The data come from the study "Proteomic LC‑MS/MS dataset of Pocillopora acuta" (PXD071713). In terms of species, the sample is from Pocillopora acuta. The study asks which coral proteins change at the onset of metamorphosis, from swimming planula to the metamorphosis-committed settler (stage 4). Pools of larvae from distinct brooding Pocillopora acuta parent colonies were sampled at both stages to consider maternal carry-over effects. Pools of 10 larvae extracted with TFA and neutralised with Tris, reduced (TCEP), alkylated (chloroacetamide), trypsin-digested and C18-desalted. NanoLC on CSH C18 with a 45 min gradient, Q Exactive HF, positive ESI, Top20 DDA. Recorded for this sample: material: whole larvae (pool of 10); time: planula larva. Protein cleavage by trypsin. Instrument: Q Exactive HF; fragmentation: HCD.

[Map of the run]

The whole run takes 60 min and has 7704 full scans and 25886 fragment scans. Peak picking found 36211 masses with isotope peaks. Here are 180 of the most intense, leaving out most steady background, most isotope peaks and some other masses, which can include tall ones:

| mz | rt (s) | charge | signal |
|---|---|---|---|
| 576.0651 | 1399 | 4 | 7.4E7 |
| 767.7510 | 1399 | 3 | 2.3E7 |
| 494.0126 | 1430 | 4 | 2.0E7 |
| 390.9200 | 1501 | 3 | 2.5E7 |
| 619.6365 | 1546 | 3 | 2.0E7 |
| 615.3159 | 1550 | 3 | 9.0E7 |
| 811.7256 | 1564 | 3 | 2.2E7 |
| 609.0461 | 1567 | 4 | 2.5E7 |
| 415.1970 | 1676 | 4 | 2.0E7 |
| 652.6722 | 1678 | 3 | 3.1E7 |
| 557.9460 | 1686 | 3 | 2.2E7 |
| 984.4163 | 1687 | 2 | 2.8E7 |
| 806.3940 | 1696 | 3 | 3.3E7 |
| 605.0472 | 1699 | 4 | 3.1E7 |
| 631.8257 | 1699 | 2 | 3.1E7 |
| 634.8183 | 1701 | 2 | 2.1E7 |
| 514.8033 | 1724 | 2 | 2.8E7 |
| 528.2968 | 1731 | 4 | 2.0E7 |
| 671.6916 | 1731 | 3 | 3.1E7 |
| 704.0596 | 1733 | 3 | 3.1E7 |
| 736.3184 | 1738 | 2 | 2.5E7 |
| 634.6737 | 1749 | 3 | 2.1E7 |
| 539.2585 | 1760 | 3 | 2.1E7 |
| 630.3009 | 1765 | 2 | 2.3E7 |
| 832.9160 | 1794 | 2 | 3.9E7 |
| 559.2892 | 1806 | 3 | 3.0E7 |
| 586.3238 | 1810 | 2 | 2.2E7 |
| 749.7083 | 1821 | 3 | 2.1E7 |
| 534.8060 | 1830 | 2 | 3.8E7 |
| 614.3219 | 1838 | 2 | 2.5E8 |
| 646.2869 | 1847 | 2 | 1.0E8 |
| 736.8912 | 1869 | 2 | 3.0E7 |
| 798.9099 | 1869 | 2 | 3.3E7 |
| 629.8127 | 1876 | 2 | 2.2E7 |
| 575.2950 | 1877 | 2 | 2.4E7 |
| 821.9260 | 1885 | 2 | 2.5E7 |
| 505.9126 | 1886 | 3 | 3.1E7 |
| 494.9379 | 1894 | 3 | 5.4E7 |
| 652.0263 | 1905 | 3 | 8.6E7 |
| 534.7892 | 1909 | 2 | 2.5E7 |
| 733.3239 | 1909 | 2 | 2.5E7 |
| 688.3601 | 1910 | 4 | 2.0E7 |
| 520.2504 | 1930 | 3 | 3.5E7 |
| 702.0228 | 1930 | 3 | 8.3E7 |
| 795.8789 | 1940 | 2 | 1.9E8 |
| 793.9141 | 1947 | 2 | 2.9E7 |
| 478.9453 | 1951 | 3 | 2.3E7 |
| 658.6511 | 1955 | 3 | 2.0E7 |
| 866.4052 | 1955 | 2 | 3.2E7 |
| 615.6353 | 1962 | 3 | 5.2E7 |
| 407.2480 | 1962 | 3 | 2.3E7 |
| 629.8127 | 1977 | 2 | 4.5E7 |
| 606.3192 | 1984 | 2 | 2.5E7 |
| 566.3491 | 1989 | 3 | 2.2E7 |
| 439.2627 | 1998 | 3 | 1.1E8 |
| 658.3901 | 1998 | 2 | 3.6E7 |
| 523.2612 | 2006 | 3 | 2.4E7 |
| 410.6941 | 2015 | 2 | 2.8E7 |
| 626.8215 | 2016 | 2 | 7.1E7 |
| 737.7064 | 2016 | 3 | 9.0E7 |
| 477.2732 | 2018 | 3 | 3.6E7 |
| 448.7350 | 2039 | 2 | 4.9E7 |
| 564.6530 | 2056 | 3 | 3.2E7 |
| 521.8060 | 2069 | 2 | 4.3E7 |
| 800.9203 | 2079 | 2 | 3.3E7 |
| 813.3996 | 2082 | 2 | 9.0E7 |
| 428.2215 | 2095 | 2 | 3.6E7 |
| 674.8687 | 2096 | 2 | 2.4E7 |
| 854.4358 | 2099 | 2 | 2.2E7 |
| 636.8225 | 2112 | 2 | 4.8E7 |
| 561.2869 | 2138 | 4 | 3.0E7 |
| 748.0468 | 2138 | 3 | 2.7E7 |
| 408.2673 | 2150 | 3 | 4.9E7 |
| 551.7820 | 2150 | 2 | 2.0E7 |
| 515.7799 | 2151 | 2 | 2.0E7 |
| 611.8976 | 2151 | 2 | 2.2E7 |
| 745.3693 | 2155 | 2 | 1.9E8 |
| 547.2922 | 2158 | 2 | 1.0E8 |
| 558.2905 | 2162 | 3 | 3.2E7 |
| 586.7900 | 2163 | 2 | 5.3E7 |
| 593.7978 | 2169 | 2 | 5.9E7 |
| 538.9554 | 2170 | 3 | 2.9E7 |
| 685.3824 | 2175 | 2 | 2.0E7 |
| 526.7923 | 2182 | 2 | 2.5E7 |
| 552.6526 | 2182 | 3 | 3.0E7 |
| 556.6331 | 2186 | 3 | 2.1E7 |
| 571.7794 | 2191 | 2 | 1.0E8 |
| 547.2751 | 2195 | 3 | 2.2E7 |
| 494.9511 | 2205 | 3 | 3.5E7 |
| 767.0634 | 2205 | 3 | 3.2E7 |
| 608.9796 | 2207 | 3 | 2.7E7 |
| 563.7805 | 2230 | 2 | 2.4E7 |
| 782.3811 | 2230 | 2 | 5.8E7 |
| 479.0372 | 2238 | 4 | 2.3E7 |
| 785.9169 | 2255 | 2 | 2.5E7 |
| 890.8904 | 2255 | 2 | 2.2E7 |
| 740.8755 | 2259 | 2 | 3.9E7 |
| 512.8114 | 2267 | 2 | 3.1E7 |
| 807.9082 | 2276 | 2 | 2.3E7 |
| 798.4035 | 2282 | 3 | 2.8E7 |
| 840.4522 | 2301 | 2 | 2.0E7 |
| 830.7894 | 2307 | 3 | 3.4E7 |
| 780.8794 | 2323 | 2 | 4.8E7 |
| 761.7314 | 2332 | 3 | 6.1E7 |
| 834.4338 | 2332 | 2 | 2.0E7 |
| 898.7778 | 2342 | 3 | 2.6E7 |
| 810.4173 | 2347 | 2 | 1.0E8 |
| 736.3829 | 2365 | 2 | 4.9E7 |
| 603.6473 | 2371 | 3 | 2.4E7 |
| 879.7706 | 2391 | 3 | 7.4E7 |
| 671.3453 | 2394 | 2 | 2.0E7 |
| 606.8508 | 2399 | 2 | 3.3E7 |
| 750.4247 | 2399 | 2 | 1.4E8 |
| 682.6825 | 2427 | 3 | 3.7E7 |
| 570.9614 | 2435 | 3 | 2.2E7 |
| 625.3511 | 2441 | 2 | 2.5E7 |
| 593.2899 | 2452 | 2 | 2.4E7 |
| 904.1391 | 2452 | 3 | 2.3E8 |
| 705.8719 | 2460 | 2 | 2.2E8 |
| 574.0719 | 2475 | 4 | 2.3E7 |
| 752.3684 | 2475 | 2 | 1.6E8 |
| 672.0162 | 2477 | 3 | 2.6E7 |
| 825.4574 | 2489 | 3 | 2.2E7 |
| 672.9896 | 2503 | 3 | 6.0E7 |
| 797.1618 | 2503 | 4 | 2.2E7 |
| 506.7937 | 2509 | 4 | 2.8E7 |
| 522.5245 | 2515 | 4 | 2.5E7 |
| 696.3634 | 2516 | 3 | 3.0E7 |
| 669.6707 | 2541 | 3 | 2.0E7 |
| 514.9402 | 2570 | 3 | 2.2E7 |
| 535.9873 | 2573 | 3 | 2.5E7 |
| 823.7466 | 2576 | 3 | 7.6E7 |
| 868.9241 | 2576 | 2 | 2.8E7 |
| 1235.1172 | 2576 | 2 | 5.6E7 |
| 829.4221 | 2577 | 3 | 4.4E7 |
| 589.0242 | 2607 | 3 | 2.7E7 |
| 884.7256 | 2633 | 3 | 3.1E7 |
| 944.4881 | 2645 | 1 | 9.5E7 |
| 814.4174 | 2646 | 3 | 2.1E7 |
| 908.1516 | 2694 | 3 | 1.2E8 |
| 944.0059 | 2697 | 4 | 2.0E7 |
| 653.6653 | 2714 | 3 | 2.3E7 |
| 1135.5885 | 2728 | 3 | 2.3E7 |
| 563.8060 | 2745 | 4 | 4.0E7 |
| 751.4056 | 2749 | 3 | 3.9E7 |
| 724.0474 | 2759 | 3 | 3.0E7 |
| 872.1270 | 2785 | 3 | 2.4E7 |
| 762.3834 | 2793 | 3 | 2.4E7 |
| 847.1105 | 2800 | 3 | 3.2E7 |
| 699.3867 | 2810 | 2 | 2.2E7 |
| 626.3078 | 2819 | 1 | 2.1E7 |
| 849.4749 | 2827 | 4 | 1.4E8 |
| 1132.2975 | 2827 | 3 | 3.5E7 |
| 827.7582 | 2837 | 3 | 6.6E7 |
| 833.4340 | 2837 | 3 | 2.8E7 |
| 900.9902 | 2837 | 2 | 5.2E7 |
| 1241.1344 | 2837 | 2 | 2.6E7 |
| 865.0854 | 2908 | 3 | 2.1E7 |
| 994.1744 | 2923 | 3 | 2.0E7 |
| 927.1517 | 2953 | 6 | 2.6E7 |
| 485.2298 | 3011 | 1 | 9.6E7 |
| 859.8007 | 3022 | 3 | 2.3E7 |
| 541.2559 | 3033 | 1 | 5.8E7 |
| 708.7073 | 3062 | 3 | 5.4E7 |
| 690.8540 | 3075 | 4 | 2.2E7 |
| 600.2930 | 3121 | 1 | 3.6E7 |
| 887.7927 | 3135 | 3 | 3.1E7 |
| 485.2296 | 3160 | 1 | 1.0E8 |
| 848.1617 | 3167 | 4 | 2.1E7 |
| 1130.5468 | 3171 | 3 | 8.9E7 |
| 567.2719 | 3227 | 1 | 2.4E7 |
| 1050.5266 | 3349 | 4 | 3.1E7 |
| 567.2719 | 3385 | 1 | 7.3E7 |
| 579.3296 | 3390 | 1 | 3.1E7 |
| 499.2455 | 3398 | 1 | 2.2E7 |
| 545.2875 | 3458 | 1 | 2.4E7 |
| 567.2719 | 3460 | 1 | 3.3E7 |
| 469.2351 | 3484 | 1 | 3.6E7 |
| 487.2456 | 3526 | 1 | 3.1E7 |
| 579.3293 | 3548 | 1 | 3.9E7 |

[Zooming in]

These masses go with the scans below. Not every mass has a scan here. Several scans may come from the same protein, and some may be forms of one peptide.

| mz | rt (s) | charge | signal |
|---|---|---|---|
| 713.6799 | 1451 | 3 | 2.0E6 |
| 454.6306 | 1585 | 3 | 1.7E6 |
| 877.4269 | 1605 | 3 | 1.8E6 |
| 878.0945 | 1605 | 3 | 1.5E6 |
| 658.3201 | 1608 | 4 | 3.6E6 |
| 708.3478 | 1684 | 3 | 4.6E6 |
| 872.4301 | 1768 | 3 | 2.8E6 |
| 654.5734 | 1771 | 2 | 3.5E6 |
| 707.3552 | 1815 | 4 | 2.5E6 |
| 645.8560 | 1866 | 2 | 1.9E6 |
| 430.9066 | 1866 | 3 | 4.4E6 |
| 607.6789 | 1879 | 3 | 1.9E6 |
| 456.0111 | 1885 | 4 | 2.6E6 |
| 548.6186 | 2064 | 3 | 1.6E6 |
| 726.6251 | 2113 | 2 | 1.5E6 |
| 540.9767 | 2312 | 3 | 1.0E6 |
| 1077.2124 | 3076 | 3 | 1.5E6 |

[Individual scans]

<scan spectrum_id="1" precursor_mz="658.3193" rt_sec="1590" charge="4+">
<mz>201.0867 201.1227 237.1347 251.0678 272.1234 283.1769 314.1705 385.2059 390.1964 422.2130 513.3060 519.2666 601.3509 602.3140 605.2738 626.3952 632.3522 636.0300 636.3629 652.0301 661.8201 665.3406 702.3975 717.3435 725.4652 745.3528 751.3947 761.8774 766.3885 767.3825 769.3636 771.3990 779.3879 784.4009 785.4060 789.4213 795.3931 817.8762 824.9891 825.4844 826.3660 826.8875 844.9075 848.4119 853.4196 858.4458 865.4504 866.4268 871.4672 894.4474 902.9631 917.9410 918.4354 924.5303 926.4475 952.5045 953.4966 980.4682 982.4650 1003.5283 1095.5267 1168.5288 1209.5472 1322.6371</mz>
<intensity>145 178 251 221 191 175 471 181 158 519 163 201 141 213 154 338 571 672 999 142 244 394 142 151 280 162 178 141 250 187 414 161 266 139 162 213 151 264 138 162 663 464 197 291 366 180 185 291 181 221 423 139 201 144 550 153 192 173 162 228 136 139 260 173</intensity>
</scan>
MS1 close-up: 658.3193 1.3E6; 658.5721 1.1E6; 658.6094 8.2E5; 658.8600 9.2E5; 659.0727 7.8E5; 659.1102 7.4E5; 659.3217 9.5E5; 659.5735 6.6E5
Ion assignments: y7+ 865.4504 | y8+ +D 980.4682 | y10+ +ND 1209.5472 | y10++ 605.2738 | y11+ +L 1322.6371 | y11++ 661.8201 | y13++ +SQ 769.3636 | y16++ +SLN 926.4475 | b2+ +VH 237.1347 | b4+ +NA 422.2130 | b5+ +P 519.2666 | b6+ +I 632.3522 | b7+ +M(ox) 779.3879 | b7++ 390.1964 | b8+ +S 866.4268 | y12-NH3++ 717.3435 | y14-NH3++ 817.8762 | y16-NH3++ 917.9410 | b8-H2O+ 848.4119 | a7+ 751.3947 | y16-NH3++ M+1 918.4354
Best match: VHNAPIM(ox)SLNSQLNDDAQRYAEK
Chance of being right: 99%

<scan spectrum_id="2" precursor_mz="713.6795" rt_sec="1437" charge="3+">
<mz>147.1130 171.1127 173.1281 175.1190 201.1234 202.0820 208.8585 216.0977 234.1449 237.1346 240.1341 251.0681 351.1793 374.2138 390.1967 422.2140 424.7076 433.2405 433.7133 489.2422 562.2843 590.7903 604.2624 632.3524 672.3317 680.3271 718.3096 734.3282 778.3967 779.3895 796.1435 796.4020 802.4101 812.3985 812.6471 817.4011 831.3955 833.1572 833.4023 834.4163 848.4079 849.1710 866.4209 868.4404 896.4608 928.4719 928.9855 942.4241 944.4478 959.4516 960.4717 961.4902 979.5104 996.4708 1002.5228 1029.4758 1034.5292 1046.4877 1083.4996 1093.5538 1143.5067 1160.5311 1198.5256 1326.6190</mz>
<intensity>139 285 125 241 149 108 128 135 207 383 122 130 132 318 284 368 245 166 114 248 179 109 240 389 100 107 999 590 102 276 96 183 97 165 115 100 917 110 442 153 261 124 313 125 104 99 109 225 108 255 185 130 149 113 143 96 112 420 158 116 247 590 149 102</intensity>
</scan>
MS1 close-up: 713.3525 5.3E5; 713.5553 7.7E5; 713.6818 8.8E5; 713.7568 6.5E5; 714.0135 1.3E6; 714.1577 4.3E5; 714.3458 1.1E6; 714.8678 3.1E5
Relative to scan 1, this peptide measures about 491.23 Da lighter. Shared peaks include scan 1's b2+, b4+, b6+, b7+, b7++ and b8+. Moved by the same mass: that scan's y7+ to 374.2138 (y3+ here), y8+ to 489.2422 (y4+ here), y10+ to 718.3096 (y6+ here), y11+ to 831.3955 (y7+ here).
Ion assignments: y1+ +R 175.1190 | y3+ +AQ 374.2138 | y4+ +D 489.2422 | y5+ +D 604.2624 | y6+ +N 718.3096 | y7+ +L 831.3955 | y8+ +Q 959.4516 | y9+ +S 1046.4877 | y10+ +N 1160.5311 | b2+ +VH 237.1346 | b3+ +N 351.1793 | b4+ +A 422.2140 | b6+ +PI 632.3524 | b7+ +M(ox) 779.3895 | b7++ 390.1967 | b8+ +S 866.4209 | b8++ 433.7133 | b9+ +L 979.5104 | b10+ +N 1093.5538 | b11++ +S 590.7903 | y8-NH3+ 942.4241 | y10-NH3+ 1143.5067 | b8-H2O+ 848.4079 | b8-H2O++ 424.7076 | b9-H2O+ 961.4902 | internal SL-CO 173.1281 | internal SL 201.1234 | internal NS 202.0820 | internal SQ 216.0977
Best match: VHNAPIM(ox)SLNSQLNDDAQR
Chance of being right: 99%

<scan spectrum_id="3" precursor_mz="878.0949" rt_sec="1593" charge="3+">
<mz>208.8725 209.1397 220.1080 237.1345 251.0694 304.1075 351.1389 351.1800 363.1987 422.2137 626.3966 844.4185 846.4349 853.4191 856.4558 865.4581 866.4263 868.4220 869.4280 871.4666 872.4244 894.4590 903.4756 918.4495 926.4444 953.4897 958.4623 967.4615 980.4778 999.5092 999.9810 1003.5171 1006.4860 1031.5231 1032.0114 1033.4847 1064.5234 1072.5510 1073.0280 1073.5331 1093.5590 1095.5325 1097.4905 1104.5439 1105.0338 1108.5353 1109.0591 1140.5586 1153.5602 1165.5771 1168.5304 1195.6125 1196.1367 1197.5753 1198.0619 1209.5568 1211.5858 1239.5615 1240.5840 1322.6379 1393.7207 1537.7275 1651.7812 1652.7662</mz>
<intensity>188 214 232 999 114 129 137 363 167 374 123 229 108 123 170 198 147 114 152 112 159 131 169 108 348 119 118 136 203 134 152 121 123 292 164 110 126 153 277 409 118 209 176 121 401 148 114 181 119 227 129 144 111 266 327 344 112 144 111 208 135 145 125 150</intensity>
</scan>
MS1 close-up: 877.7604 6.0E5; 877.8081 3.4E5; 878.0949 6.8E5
Ion assignments: y7+ 865.4581 | y8+ +D 980.4778 | y10+ +ND 1209.5568 | y11+ +L 1322.6379 | y13+ +SQ 1537.7275 | y14+ +N 1651.7812 | y16++ +SL 926.4444 | y17++ +M(ox) 999.9810 | y19++ +PI 1105.0338 | y20++ +A 1140.5586 | y21++ +N 1197.5753 | b2+ +VH 237.1345 | b3+ +N 351.1800 | b4+ +A 422.2137 | b8+ 866.4263 | b10+ +LN 1093.5590 | y21-CH4SO++ 1165.5771 | a2+ 209.1397
Best match: VHNAPIM(ox)SLNSQLNDDAQRYAEK as its M+2 isotope
Chance of being right: 95%

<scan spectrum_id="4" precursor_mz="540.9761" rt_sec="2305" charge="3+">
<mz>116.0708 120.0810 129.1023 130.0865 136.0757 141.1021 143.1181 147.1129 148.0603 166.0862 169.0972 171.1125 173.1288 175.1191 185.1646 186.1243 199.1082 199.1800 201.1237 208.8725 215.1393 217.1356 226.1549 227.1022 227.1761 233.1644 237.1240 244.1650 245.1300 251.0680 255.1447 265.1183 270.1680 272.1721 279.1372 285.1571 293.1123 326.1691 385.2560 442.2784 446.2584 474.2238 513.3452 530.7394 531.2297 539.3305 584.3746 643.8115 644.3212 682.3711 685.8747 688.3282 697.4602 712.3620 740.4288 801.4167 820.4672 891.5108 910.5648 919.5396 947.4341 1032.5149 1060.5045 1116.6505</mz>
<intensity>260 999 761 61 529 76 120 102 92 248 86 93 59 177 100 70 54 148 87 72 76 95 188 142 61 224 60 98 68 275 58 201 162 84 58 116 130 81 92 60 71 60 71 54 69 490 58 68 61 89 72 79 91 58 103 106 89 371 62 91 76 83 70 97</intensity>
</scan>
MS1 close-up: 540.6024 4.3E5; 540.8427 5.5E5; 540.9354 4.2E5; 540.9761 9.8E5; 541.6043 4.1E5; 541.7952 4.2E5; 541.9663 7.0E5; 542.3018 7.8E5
Ion assignments: y1+ +R 175.1191 | y3+ +PL 385.2560 | y7+ 891.5108 | y7++ 446.2584 | y9+ +PK 1116.6505 | b2+ +YE 293.1123 | a2+ 265.1183 | immonium F 120.0810 | immonium Y 136.0757
Best match: YEIVPKPFYVPLR
Chance of being right: 85%
Other contenders: something else [15%]

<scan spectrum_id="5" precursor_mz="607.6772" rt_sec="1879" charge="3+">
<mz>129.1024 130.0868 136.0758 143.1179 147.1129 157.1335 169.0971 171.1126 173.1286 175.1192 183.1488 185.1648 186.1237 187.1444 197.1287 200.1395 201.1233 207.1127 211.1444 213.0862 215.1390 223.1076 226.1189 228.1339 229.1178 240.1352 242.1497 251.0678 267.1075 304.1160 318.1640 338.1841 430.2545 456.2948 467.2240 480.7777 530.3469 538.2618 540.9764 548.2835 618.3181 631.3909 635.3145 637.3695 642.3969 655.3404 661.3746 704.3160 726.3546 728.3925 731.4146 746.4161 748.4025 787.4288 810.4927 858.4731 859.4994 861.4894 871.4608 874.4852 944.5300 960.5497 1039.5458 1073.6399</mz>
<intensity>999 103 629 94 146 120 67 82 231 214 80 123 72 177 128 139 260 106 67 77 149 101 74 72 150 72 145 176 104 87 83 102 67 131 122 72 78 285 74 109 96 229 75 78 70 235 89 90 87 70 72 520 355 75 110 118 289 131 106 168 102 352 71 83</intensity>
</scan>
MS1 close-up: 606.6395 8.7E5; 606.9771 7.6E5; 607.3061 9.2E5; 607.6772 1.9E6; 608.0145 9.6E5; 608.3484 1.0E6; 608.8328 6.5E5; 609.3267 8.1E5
Ion assignments: y1+ +K 147.1129 | y4+ +NLR 530.3469 | y5+ +T 631.3909 | y6+ +D 746.4161 | y7+ +L 859.4994 | y7++ 430.2545 | y8+ +T 960.5497 | y8++ 480.7777 | y9+ +L 1073.6399 | y11++ +PL 642.3969 | y14+++ +HEA 540.9764 | b2+ +SI 201.1233 | b3+ +H 338.1841 | b4+ +E 467.2240 | b5+ +A 538.2618 | b6+ +P 635.3145 | b6++ 318.1640 | b7+ +L 748.4025 | b8+ +L 861.4894 | y1-H2O+ 129.1024 | y1-NH3+ 130.0868 | y3-NH3++ 200.1395 | b9-H2O+ 944.5300 | a2+ 173.1286 | internal AP 169.0971 | internal PL-CO 183.1488 | internal LT-CO 187.1444 | internal LT-H2O 197.1287 | internal PL 211.1444 | internal LT 215.1390 | internal NL 228.1339 | internal LD 229.1178 | internal HE 267.1075
Best match: SIHEAPLLTLDTNLRK
Chance of being right: 99%

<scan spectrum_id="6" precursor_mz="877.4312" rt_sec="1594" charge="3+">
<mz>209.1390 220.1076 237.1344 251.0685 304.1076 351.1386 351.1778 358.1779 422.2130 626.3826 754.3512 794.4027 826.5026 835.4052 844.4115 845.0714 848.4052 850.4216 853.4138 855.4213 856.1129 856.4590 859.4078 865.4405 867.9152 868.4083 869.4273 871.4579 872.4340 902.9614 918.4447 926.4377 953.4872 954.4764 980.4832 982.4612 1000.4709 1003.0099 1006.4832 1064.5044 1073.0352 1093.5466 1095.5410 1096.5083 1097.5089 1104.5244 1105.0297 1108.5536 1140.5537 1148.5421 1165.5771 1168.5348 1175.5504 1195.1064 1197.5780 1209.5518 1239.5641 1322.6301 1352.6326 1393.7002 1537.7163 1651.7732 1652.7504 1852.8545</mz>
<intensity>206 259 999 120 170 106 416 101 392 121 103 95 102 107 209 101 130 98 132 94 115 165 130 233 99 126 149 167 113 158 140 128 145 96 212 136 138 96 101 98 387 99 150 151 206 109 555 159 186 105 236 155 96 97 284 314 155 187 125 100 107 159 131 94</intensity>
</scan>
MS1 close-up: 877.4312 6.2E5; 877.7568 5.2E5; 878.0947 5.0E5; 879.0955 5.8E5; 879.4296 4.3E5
The same neutral mass as scan 1, in a different charge state and at about the same time. The peaks in common include scan 1's b2+, b4+, y7+, y8+, y10+, y11+ and y16++.
Ion assignments: y6+ 794.4027 | y7+ +A 865.4405 | y8+ +D 980.4832 | y10+ +ND 1209.5518 | y11+ +L 1322.6301 | y13+ +SQ 1537.7163 | y14+ +N 1651.7732 | y16++ +SL 926.4377 | y19++ +PIM(ox) 1105.0297 | y20++ +A 1140.5537 | y21++ +N 1197.5780 | b2+ +VH 237.1344 | b3+ +N 351.1778 | b4+ +A 422.2130 | b10+ 1093.5466 | y19-CH4SO++ 1073.0352 | y19-NH3++ 1096.5083 | y20-CH4SO++ 1108.5536 | y21-CH4SO++ 1165.5771 | b8-H2O+ 848.4052 | a2+ 209.1390 | internal PIM(ox) 358.1779
Best match: VHNAPIM(ox)SLNSQLNDDAQRYAEK
Chance of being right: 90%

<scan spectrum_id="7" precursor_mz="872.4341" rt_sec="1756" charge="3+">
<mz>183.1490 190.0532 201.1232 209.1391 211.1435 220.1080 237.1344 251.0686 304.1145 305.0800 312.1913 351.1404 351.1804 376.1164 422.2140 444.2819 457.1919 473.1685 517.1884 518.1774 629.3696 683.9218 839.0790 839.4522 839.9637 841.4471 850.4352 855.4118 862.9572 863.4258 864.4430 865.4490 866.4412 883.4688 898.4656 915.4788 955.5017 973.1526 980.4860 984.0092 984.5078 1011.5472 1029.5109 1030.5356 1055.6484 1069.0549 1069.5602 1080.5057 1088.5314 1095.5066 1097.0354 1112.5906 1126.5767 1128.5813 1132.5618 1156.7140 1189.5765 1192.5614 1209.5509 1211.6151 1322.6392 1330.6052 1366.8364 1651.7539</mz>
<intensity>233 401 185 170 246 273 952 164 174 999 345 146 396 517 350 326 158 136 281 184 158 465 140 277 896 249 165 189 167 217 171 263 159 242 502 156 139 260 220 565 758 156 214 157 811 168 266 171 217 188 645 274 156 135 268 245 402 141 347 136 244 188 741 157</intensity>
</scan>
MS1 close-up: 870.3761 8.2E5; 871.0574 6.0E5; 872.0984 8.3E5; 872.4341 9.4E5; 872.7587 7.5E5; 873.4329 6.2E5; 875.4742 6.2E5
Ion assignments: y7+ 865.4490 | y8+ +D 980.4860 | y9+ +D 1095.5066 | y10+ +N 1209.5509 | y11+ +L 1322.6392 | y14+ +NSQ 1651.7539 | y19++ 1097.0354 | y20++ +A 1132.5618 | y21++ +N 1189.5765 | b2+ +VH 237.1344 | b3+ +N 351.1804 | b4+ +A 422.2140 | b8+ 850.4352 | y19-NH3++ 1088.5314 | a2+ 209.1391
Best match: VHNAPIMSLNSQLNDDAQRYAEK as its M+1 isotope
Chance of being right: 90%

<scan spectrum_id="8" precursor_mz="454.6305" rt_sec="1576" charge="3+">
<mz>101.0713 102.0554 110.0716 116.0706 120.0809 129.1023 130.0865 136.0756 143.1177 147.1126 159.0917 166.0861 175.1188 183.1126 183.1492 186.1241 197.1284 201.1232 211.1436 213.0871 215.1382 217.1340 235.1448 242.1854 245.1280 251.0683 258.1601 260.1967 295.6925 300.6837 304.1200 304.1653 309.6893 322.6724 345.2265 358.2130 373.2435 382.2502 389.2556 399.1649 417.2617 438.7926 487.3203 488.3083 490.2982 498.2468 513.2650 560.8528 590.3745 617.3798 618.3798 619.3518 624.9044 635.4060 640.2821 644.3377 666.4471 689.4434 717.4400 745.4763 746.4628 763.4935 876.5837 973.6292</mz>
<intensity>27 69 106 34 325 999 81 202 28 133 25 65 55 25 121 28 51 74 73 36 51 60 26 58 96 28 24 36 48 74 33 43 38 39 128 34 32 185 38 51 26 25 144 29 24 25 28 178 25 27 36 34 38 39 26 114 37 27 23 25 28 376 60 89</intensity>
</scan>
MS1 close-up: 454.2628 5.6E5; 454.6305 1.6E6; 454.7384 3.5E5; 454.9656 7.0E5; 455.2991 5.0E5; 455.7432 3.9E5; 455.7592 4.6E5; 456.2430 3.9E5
Ion assignments: y1+ +K 147.1126 | y2+ +I 260.1967 | y5+ +HRI 666.4471 | y6+ +P 763.4935 | y6++ 382.2502 | y7+ +L 876.5837 | y7++ 438.7926 | y8+ +P 973.6292 | y8++ 487.3203 | y9++ +F 560.8528 | y10++ +K 624.9044 | b2+ +IK 242.1854 | b3+ +F 389.2556 | y1-H2O+ 129.1023 | y1-NH3+ 130.0865 | y6-NH3+ 746.4628 | b3-H2O++ 186.1241 | b4-NH3++ 235.1448 | internal FPL 358.2130 | immonium H 110.0716 | immonium F 120.0809
Best match: IKFPLPHRIIK
Chance of being right: 99%

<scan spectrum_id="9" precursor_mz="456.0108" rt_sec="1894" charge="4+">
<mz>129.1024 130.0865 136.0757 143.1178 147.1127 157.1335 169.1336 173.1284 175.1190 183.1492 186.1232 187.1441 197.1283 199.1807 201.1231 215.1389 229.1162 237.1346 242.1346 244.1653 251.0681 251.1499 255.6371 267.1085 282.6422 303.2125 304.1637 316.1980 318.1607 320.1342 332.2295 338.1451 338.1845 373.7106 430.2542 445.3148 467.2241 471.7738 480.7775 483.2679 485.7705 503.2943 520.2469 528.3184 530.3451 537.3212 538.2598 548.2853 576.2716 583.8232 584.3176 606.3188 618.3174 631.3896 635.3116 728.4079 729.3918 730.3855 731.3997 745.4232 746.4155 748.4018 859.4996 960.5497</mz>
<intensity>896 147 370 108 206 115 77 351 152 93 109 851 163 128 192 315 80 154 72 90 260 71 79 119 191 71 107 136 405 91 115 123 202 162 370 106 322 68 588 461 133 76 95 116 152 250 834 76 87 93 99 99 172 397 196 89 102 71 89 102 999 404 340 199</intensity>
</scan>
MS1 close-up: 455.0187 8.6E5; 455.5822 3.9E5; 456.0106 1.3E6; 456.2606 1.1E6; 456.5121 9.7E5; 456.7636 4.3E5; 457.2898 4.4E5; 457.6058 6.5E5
The same neutral mass as scan 5, in a different charge state and at about the same time. Recurring here: scan 5's y1+, y4+, y5+, y6+, y7+, y7++, y8+ and y8++.
Ion assignments: y1+ +K 147.1127 | y2+ +R 303.2125 | y4+ +NL 530.3451 | y5+ +T 631.3896 | y5++ 316.1980 | y6+ +D 746.4155 | y6++ 373.7106 | y7+ +L 859.4996 | y7++ 430.2542 | y8+ +T 960.5497 | y8++ 480.7775 | y9++ +L 537.3212 | b2+ +SI 201.1231 | b3+ +H 338.1845 | b4+ +E 467.2241 | b5+ +A 538.2598 | b6+ +P 635.3116 | b6++ 318.1607 | b7+ +L 748.4018 | y1-H2O+ 129.1024 | y1-NH3+ 130.0865 | y6-H2O+ 728.4079 | y6-NH3+ 729.3918 | y8-H2O++ 471.7738 | y9-H2O++ 528.3184 | b5-H2O+ 520.2469 | b7-H2O+ 730.3855 | a2+ 173.1284 | internal LT-CO 187.1441 | internal LT-H2O 197.1283 | internal LT 215.1389 | internal LD 229.1162 | internal IH 251.1499 | internal HE 267.1085 | internal HEA-H2O 320.1342 | internal HEA 338.1451
Best match: SIHEAPLLTLDTNLRK
Chance of being right: 99%

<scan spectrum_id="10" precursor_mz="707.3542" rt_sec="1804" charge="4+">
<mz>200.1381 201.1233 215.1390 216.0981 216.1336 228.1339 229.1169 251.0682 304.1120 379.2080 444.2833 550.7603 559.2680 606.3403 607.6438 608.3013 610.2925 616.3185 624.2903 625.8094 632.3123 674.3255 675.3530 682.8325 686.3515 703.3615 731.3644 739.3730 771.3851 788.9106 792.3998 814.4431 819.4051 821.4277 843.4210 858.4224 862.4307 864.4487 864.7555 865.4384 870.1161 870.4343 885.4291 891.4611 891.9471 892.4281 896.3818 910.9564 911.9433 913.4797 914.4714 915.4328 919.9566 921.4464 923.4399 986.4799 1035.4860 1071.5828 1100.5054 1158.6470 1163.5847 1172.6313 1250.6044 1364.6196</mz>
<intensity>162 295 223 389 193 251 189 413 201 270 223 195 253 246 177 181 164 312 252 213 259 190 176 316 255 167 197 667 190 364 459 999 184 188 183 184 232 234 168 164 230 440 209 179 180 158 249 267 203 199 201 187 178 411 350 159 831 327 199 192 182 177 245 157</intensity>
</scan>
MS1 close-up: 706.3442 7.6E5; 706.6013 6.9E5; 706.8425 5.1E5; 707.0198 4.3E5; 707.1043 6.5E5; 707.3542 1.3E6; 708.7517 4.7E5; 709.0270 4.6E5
Ion assignments: y3+ +GFR 379.2080 | y5+ +NL 606.3403 | y7+ +GE 792.3998 | y8+ +E 921.4464 | y9+ +N 1035.4860 | y10+ +K 1163.5847 | y11+ +S 1250.6044 | y11++ 625.8094 | y12++ +N 682.8325 | y13++ +L 739.3730 | y14++ +V 788.9106 | y15++ +F 862.4307 | y19+++ 731.3644 | y22+++ +M(ox)LR 870.1161 | b2+ +SQ 216.0981 | b5+ +M(ox)LR 632.3123 | b7+ +PE 858.4224 | b8+ +Q 986.4799 | b9+ +N 1100.5054 | b9++ 550.7603 | b10++ +F 624.2903 | y12-NH3++ 674.3255 | y16-NH3++ 910.9564 | internal LN-CO 200.1381 | internal SK 216.1336 | internal LN 228.1339
Best match: SQM(ox)LRPEQNFVLNSKNEGENLGFR as its M+3 isotope
Chance of being right: 90%
Other contenders: SQMLRP(ox)EQNFVLNSKNEGENLGFR as its M+3 isotope [5%]
These differ only in where the modification sits.

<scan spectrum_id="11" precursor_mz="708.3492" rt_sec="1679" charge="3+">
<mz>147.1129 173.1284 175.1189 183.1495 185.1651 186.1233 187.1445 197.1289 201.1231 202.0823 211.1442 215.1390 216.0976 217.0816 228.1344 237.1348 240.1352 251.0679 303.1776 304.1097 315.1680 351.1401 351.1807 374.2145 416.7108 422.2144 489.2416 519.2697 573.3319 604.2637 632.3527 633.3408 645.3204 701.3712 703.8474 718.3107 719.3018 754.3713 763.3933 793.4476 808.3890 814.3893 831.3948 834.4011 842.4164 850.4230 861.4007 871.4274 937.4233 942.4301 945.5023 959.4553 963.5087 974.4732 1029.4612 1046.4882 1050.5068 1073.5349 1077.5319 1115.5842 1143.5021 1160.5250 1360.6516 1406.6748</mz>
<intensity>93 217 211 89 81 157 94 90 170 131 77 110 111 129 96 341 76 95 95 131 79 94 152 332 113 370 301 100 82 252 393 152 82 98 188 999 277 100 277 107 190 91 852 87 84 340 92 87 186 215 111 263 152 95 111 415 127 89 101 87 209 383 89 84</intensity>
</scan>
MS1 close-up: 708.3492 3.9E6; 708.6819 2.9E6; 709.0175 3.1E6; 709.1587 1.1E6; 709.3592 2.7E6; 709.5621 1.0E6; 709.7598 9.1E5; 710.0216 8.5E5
Relative to scan 2, this peptide measures about 15.99 Da lighter. Shared peaks include that scan's y3+, y4+, y5+, y6+, y7+, y8+, y9+ and y10+. Moved by the same mass: that scan's b7+ to 763.3933, b8+ to 850.4230, b9+ to 963.5087.
Ion assignments: y1+ +R 175.1189 | y2+ +Q 303.1776 | y3+ +A 374.2145 | y4+ +D 489.2416 | y5+ +D 604.2637 | y6+ +N 718.3107 | y7+ +L 831.3948 | y8+ +Q 959.4553 | y9+ +S 1046.4882 | y10+ +N 1160.5250 | y12+ +SL 1360.6516 | b2+ +VH 237.1348 | b3+ +N 351.1807 | b4+ +A 422.2144 | b5+ +P 519.2697 | b6+ +I 632.3527 | b7+ +M 763.3933 | b8+ +S 850.4230 | b9+ +L 963.5087 | y8-NH3+ 942.4301 | y9-NH3+ 1029.4612 | y10-NH3+ 1143.5021 | y15-H2O++ 842.4164 | b8-H2O++ 416.7108 | b9-H2O+ 945.5023 | internal SL-CO 173.1284 | internal PI-CO 183.1495 | internal SL 201.1231 | internal NS 202.0823 | internal PI 211.1442 | internal SQ 216.0976 | internal LN 228.1344 | internal SLN 315.1680
Best match: VHNAPIMSLNSQLNDDAQR
Chance of being right: 99%

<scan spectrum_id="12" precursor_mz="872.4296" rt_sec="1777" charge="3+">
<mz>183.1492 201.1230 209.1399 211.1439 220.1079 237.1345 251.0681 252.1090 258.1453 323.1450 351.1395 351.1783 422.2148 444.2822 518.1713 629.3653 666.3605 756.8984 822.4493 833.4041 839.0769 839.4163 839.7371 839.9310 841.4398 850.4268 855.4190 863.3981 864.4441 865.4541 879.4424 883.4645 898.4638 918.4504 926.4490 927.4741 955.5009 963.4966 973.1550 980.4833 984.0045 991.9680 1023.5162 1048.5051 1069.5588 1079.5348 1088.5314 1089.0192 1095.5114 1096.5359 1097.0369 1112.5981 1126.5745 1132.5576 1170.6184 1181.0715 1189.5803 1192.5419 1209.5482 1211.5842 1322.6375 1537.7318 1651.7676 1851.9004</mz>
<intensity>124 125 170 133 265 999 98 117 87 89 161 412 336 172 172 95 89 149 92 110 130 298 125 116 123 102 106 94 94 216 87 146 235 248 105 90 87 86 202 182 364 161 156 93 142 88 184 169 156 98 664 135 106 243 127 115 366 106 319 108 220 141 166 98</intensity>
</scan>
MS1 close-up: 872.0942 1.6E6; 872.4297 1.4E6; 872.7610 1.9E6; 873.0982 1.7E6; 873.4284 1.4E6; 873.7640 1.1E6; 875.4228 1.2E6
Ion assignments: y5+ 666.3605 | y7+ +AQ 865.4541 | y8+ +D 980.4833 | y9+ +D 1095.5114 | y10+ +N 1209.5482 | y11+ +L 1322.6375 | y13+ +SQ 1537.7318 | y14+ +N 1651.7676 | y16+ +SL 1851.9004 | y16++ 926.4490 | y17++ +M 991.9680 | y18++ +I 1048.5051 | y19++ +P 1097.0369 | y20++ +A 1132.5576 | y21++ +N 1189.5803 | y22+++ +H 839.0769 | b2+ +VH 237.1345 | b3+ +N 351.1783 | b4+ +A 422.2148 | b8+ 850.4268 | y2-H2O+ 258.1453 | y19-NH3++ 1088.5314 | y21-NH3++ 1181.0715 | b8-NH3+ 833.4041 | a2+ 209.1399 | internal PI-CO 183.1492 | internal SL 201.1230 | internal PI 211.1439 | internal HN 252.1090 | internal HNA 323.1450 | y22+++ M+1 839.4163
Best match: VHNAPIMSLNSQLNDDAQRYAEK as its M+1 isotope
Chance of being right: 99%

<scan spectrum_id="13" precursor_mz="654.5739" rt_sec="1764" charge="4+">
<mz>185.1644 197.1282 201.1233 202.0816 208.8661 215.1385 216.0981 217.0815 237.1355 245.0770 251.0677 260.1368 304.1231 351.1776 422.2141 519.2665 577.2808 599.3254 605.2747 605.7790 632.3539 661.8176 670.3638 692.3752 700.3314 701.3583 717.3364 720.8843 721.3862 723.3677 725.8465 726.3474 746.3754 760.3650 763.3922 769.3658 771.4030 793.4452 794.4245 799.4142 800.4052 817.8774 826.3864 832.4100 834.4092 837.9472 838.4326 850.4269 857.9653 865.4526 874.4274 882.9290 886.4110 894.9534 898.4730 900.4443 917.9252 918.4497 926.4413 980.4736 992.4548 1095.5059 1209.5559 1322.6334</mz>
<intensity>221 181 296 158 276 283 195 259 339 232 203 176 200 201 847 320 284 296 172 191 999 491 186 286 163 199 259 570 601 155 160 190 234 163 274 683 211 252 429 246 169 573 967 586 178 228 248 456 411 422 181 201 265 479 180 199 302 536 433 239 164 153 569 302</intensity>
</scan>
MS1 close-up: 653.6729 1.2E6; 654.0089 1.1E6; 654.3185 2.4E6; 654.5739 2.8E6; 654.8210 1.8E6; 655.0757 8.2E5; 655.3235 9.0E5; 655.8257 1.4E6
Ion assignments: y6+ 794.4245 | y7+ +A 865.4526 | y8+ +D 980.4736 | y9+ +D 1095.5059 | y10+ +N 1209.5559 | y10++ 605.2747 | y11+ +L 1322.6334 | y11++ 661.8176 | y12++ +Q 725.8465 | y13++ +S 769.3658 | y14++ +N 826.3864 | y15++ +L 882.9290 | y16++ +S 926.4413 | b2+ +VH 237.1355 | b3+ +N 351.1776 | b4+ +A 422.2141 | b5+ +P 519.2665 | b5++ 260.1368 | b6+ +I 632.3539 | b7+ +M 763.3922 | b8+ +S 850.4269 | y12-NH3++ 717.3364 | y13-H2O++ 760.3650 | y14-NH3++ 817.8774 | y16-NH3++ 917.9252 | b8-H2O+ 832.4100 | internal SL 201.1233 | internal NS 202.0816 | internal SQ 216.0981 | y10++ M+1 605.7790 | y12++ M+1 726.3474
Best match: VHNAPIMSLNSQLNDDAQRYAEK as its M+1 isotope
Chance of being right: 99%

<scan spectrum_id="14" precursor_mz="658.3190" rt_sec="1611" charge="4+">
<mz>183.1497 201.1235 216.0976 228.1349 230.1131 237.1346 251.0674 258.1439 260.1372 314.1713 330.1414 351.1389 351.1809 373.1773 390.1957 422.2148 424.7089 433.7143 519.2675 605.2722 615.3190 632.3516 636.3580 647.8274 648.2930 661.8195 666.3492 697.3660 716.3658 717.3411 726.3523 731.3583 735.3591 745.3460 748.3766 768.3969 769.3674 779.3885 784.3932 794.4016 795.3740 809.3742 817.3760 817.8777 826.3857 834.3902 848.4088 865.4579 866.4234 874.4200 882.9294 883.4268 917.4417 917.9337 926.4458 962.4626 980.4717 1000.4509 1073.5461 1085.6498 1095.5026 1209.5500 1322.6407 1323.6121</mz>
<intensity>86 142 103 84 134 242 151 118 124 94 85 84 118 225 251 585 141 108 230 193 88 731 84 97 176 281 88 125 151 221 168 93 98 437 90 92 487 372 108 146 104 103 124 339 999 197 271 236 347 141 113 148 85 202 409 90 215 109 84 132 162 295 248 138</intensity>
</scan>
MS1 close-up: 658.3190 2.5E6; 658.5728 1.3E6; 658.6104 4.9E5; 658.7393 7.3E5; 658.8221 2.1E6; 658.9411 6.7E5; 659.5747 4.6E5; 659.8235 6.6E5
The same precursor as scan 1 and at about the same time. Recurring here: scan 1's y7+, y8+, y10+, y10++, y11+, y11++, y13++ and y16++.
Ion assignments: y5+ 666.3492 | y7+ +AQ 865.4579 | y8+ +D 980.4717 | y9+ +D 1095.5026 | y10+ +N 1209.5500 | y10++ 605.2722 | y11+ +L 1322.6407 | y11++ 661.8195 | y13++ +SQ 769.3674 | y14++ +N 826.3857 | y15++ +L 882.9294 | y16++ +S 926.4458 | b2+ +VH 237.1346 | b3+ +N 351.1809 | b4+ +A 422.2148 | b5+ +P 519.2675 | b5++ 260.1372 | b6+ +I 632.3516 | b7+ +M(ox) 779.3885 | b7++ 390.1957 | b8+ +S 866.4234 | b8++ 433.7143 | b14++ 768.3969 | b16++ +DD 883.4268 | y2-H2O+ 258.1439 | y12-NH3++ 717.3411 | y14-NH3++ 817.8777 | y16-H2O++ 917.4417 | y16-NH3++ 917.9337 | b6-NH3+ 615.3190 | b8-H2O+ 848.4088 | b8-H2O++ 424.7089 | b9-NH3+ 962.4626 | b15-NH3++ 817.3760 | b16-H2O++ 874.4200 | internal SL 201.1235 | internal SQ 216.0976 | internal LN 228.1349 | internal NSQ 330.1414
Best match: VHNAPIM(ox)SLNSQLNDDAQRYAEK
Chance of being right: 99%

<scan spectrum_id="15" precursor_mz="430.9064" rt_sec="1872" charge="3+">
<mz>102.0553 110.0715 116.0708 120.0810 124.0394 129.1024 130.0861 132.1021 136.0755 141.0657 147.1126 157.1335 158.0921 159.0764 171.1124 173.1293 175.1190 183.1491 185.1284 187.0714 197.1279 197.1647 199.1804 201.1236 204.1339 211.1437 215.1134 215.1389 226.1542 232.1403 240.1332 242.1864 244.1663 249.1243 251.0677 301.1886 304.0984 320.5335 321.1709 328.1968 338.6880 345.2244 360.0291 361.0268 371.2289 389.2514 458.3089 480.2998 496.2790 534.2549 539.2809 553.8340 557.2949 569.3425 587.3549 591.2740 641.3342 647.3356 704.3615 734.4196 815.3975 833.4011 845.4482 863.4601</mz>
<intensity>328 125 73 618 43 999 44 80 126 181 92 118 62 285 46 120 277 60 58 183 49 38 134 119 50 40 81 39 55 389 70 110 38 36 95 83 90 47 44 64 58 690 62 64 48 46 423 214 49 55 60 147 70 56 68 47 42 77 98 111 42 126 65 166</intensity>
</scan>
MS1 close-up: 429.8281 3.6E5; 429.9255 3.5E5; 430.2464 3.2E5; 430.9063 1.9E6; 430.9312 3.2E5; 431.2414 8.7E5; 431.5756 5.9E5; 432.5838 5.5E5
Ion assignments: y1+ +R 175.1190 | y2+ +G 232.1403 | y3+ +I 345.2244 | y4+ +I 458.3089 | y5+ +E 587.3549 | y6+ +F 734.4196 | y7+ +E 863.4601 | y8++ +K 496.2790 | b2+ +GE 187.0714 | b5+ +LKE 557.2949 | b6+ +F 704.3615 | b7+ +E 833.4011 | y1-NH3+ 158.0921 | y2-NH3+ 215.1134 | y3-NH3+ 328.1968 | y5-H2O+ 569.3425 | y7-H2O+ 845.4482 | b5-H2O+ 539.2809 | b7-H2O+ 815.3975 | a2+ 159.0764 | internal IG 171.1124 | internal LK 242.1864 | internal ELK 371.2289 | internal KEFE 534.2549 | immonium E 102.0553 | immonium F 120.0810
Best match: GELKEFEIIGR
Chance of being right: 99%

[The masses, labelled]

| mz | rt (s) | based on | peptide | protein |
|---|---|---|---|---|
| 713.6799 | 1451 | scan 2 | VHNAPIM(ox)SLNSQLNDDAQR | SCP domain-containing protein (A0A3M6U7Z6) |
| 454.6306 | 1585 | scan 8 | IKFPLPHRIIK | 60S ribosomal protein L18a (A0A3M6V089) |
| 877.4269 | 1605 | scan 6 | VHNAPIM(ox)SLNSQLNDDAQRYAEK | SCP domain-containing protein (A0A3M6U7Z6) |
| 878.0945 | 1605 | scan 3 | VHNAPIM(ox)SLNSQLNDDAQRYAEK as its M+2 isotope | SCP domain-containing protein (A0A3M6U7Z6) |
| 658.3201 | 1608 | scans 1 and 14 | VHNAPIM(ox)SLNSQLNDDAQRYAEK | SCP domain-containing protein (A0A3M6U7Z6) |
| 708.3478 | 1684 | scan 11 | VHNAPIMSLNSQLNDDAQR | SCP domain-containing protein (A0A3M6U7Z6) |
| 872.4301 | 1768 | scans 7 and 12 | VHNAPIMSLNSQLNDDAQRYAEK as its M+1 isotope | SCP domain-containing protein (A0A3M6U7Z6) |
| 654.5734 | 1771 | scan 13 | VHNAPIMSLNSQLNDDAQRYAEK as its M+1 isotope | SCP domain-containing protein (A0A3M6U7Z6) |
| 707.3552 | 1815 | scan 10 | SQM(ox)LRPEQNFVLNSKNEGENLGFR as its M+3 isotope (site uncertain) | SCP domain-containing protein (A0A3M6U7Z6) |
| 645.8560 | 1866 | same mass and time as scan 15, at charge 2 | GELKEFEIIGR | 60S ribosomal protein L18a (A0A3M6V089) |
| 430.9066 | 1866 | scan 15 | GELKEFEIIGR | 60S ribosomal protein L18a (A0A3M6V089) |
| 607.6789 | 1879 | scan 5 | SIHEAPLLTLDTNLRK | SCP domain-containing protein (A0A3M6U7Z6) |
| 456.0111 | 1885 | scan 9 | SIHEAPLLTLDTNLRK | SCP domain-containing protein (A0A3M6U7Z6) |
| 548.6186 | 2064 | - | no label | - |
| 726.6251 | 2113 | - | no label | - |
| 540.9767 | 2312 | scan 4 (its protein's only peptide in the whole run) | YEIVPKPFYVPLR | EGF-like domain-containing protein (A0A3M6UZT6) (rests on one peptide) |
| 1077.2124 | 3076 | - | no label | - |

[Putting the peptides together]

- Scans 1, 2, 3, 5, 6, 7, 9, 10, 11, 12, 13 and 14: 4 peptides of SCP domain-containing protein (pdam_00009144, A0A3M6U7Z6, Pocillopora damicornis). These scans cover residues 502-524, 1054-1069 and 1081-1104 of its 1219 residues.
- Scans 8 and 15: 2 peptides of 60S ribosomal protein L18a (pdam_00014008, A0A3M6V089, Pocillopora damicornis). These scans cover residues 5-15 and 150-160 of its 176 residues.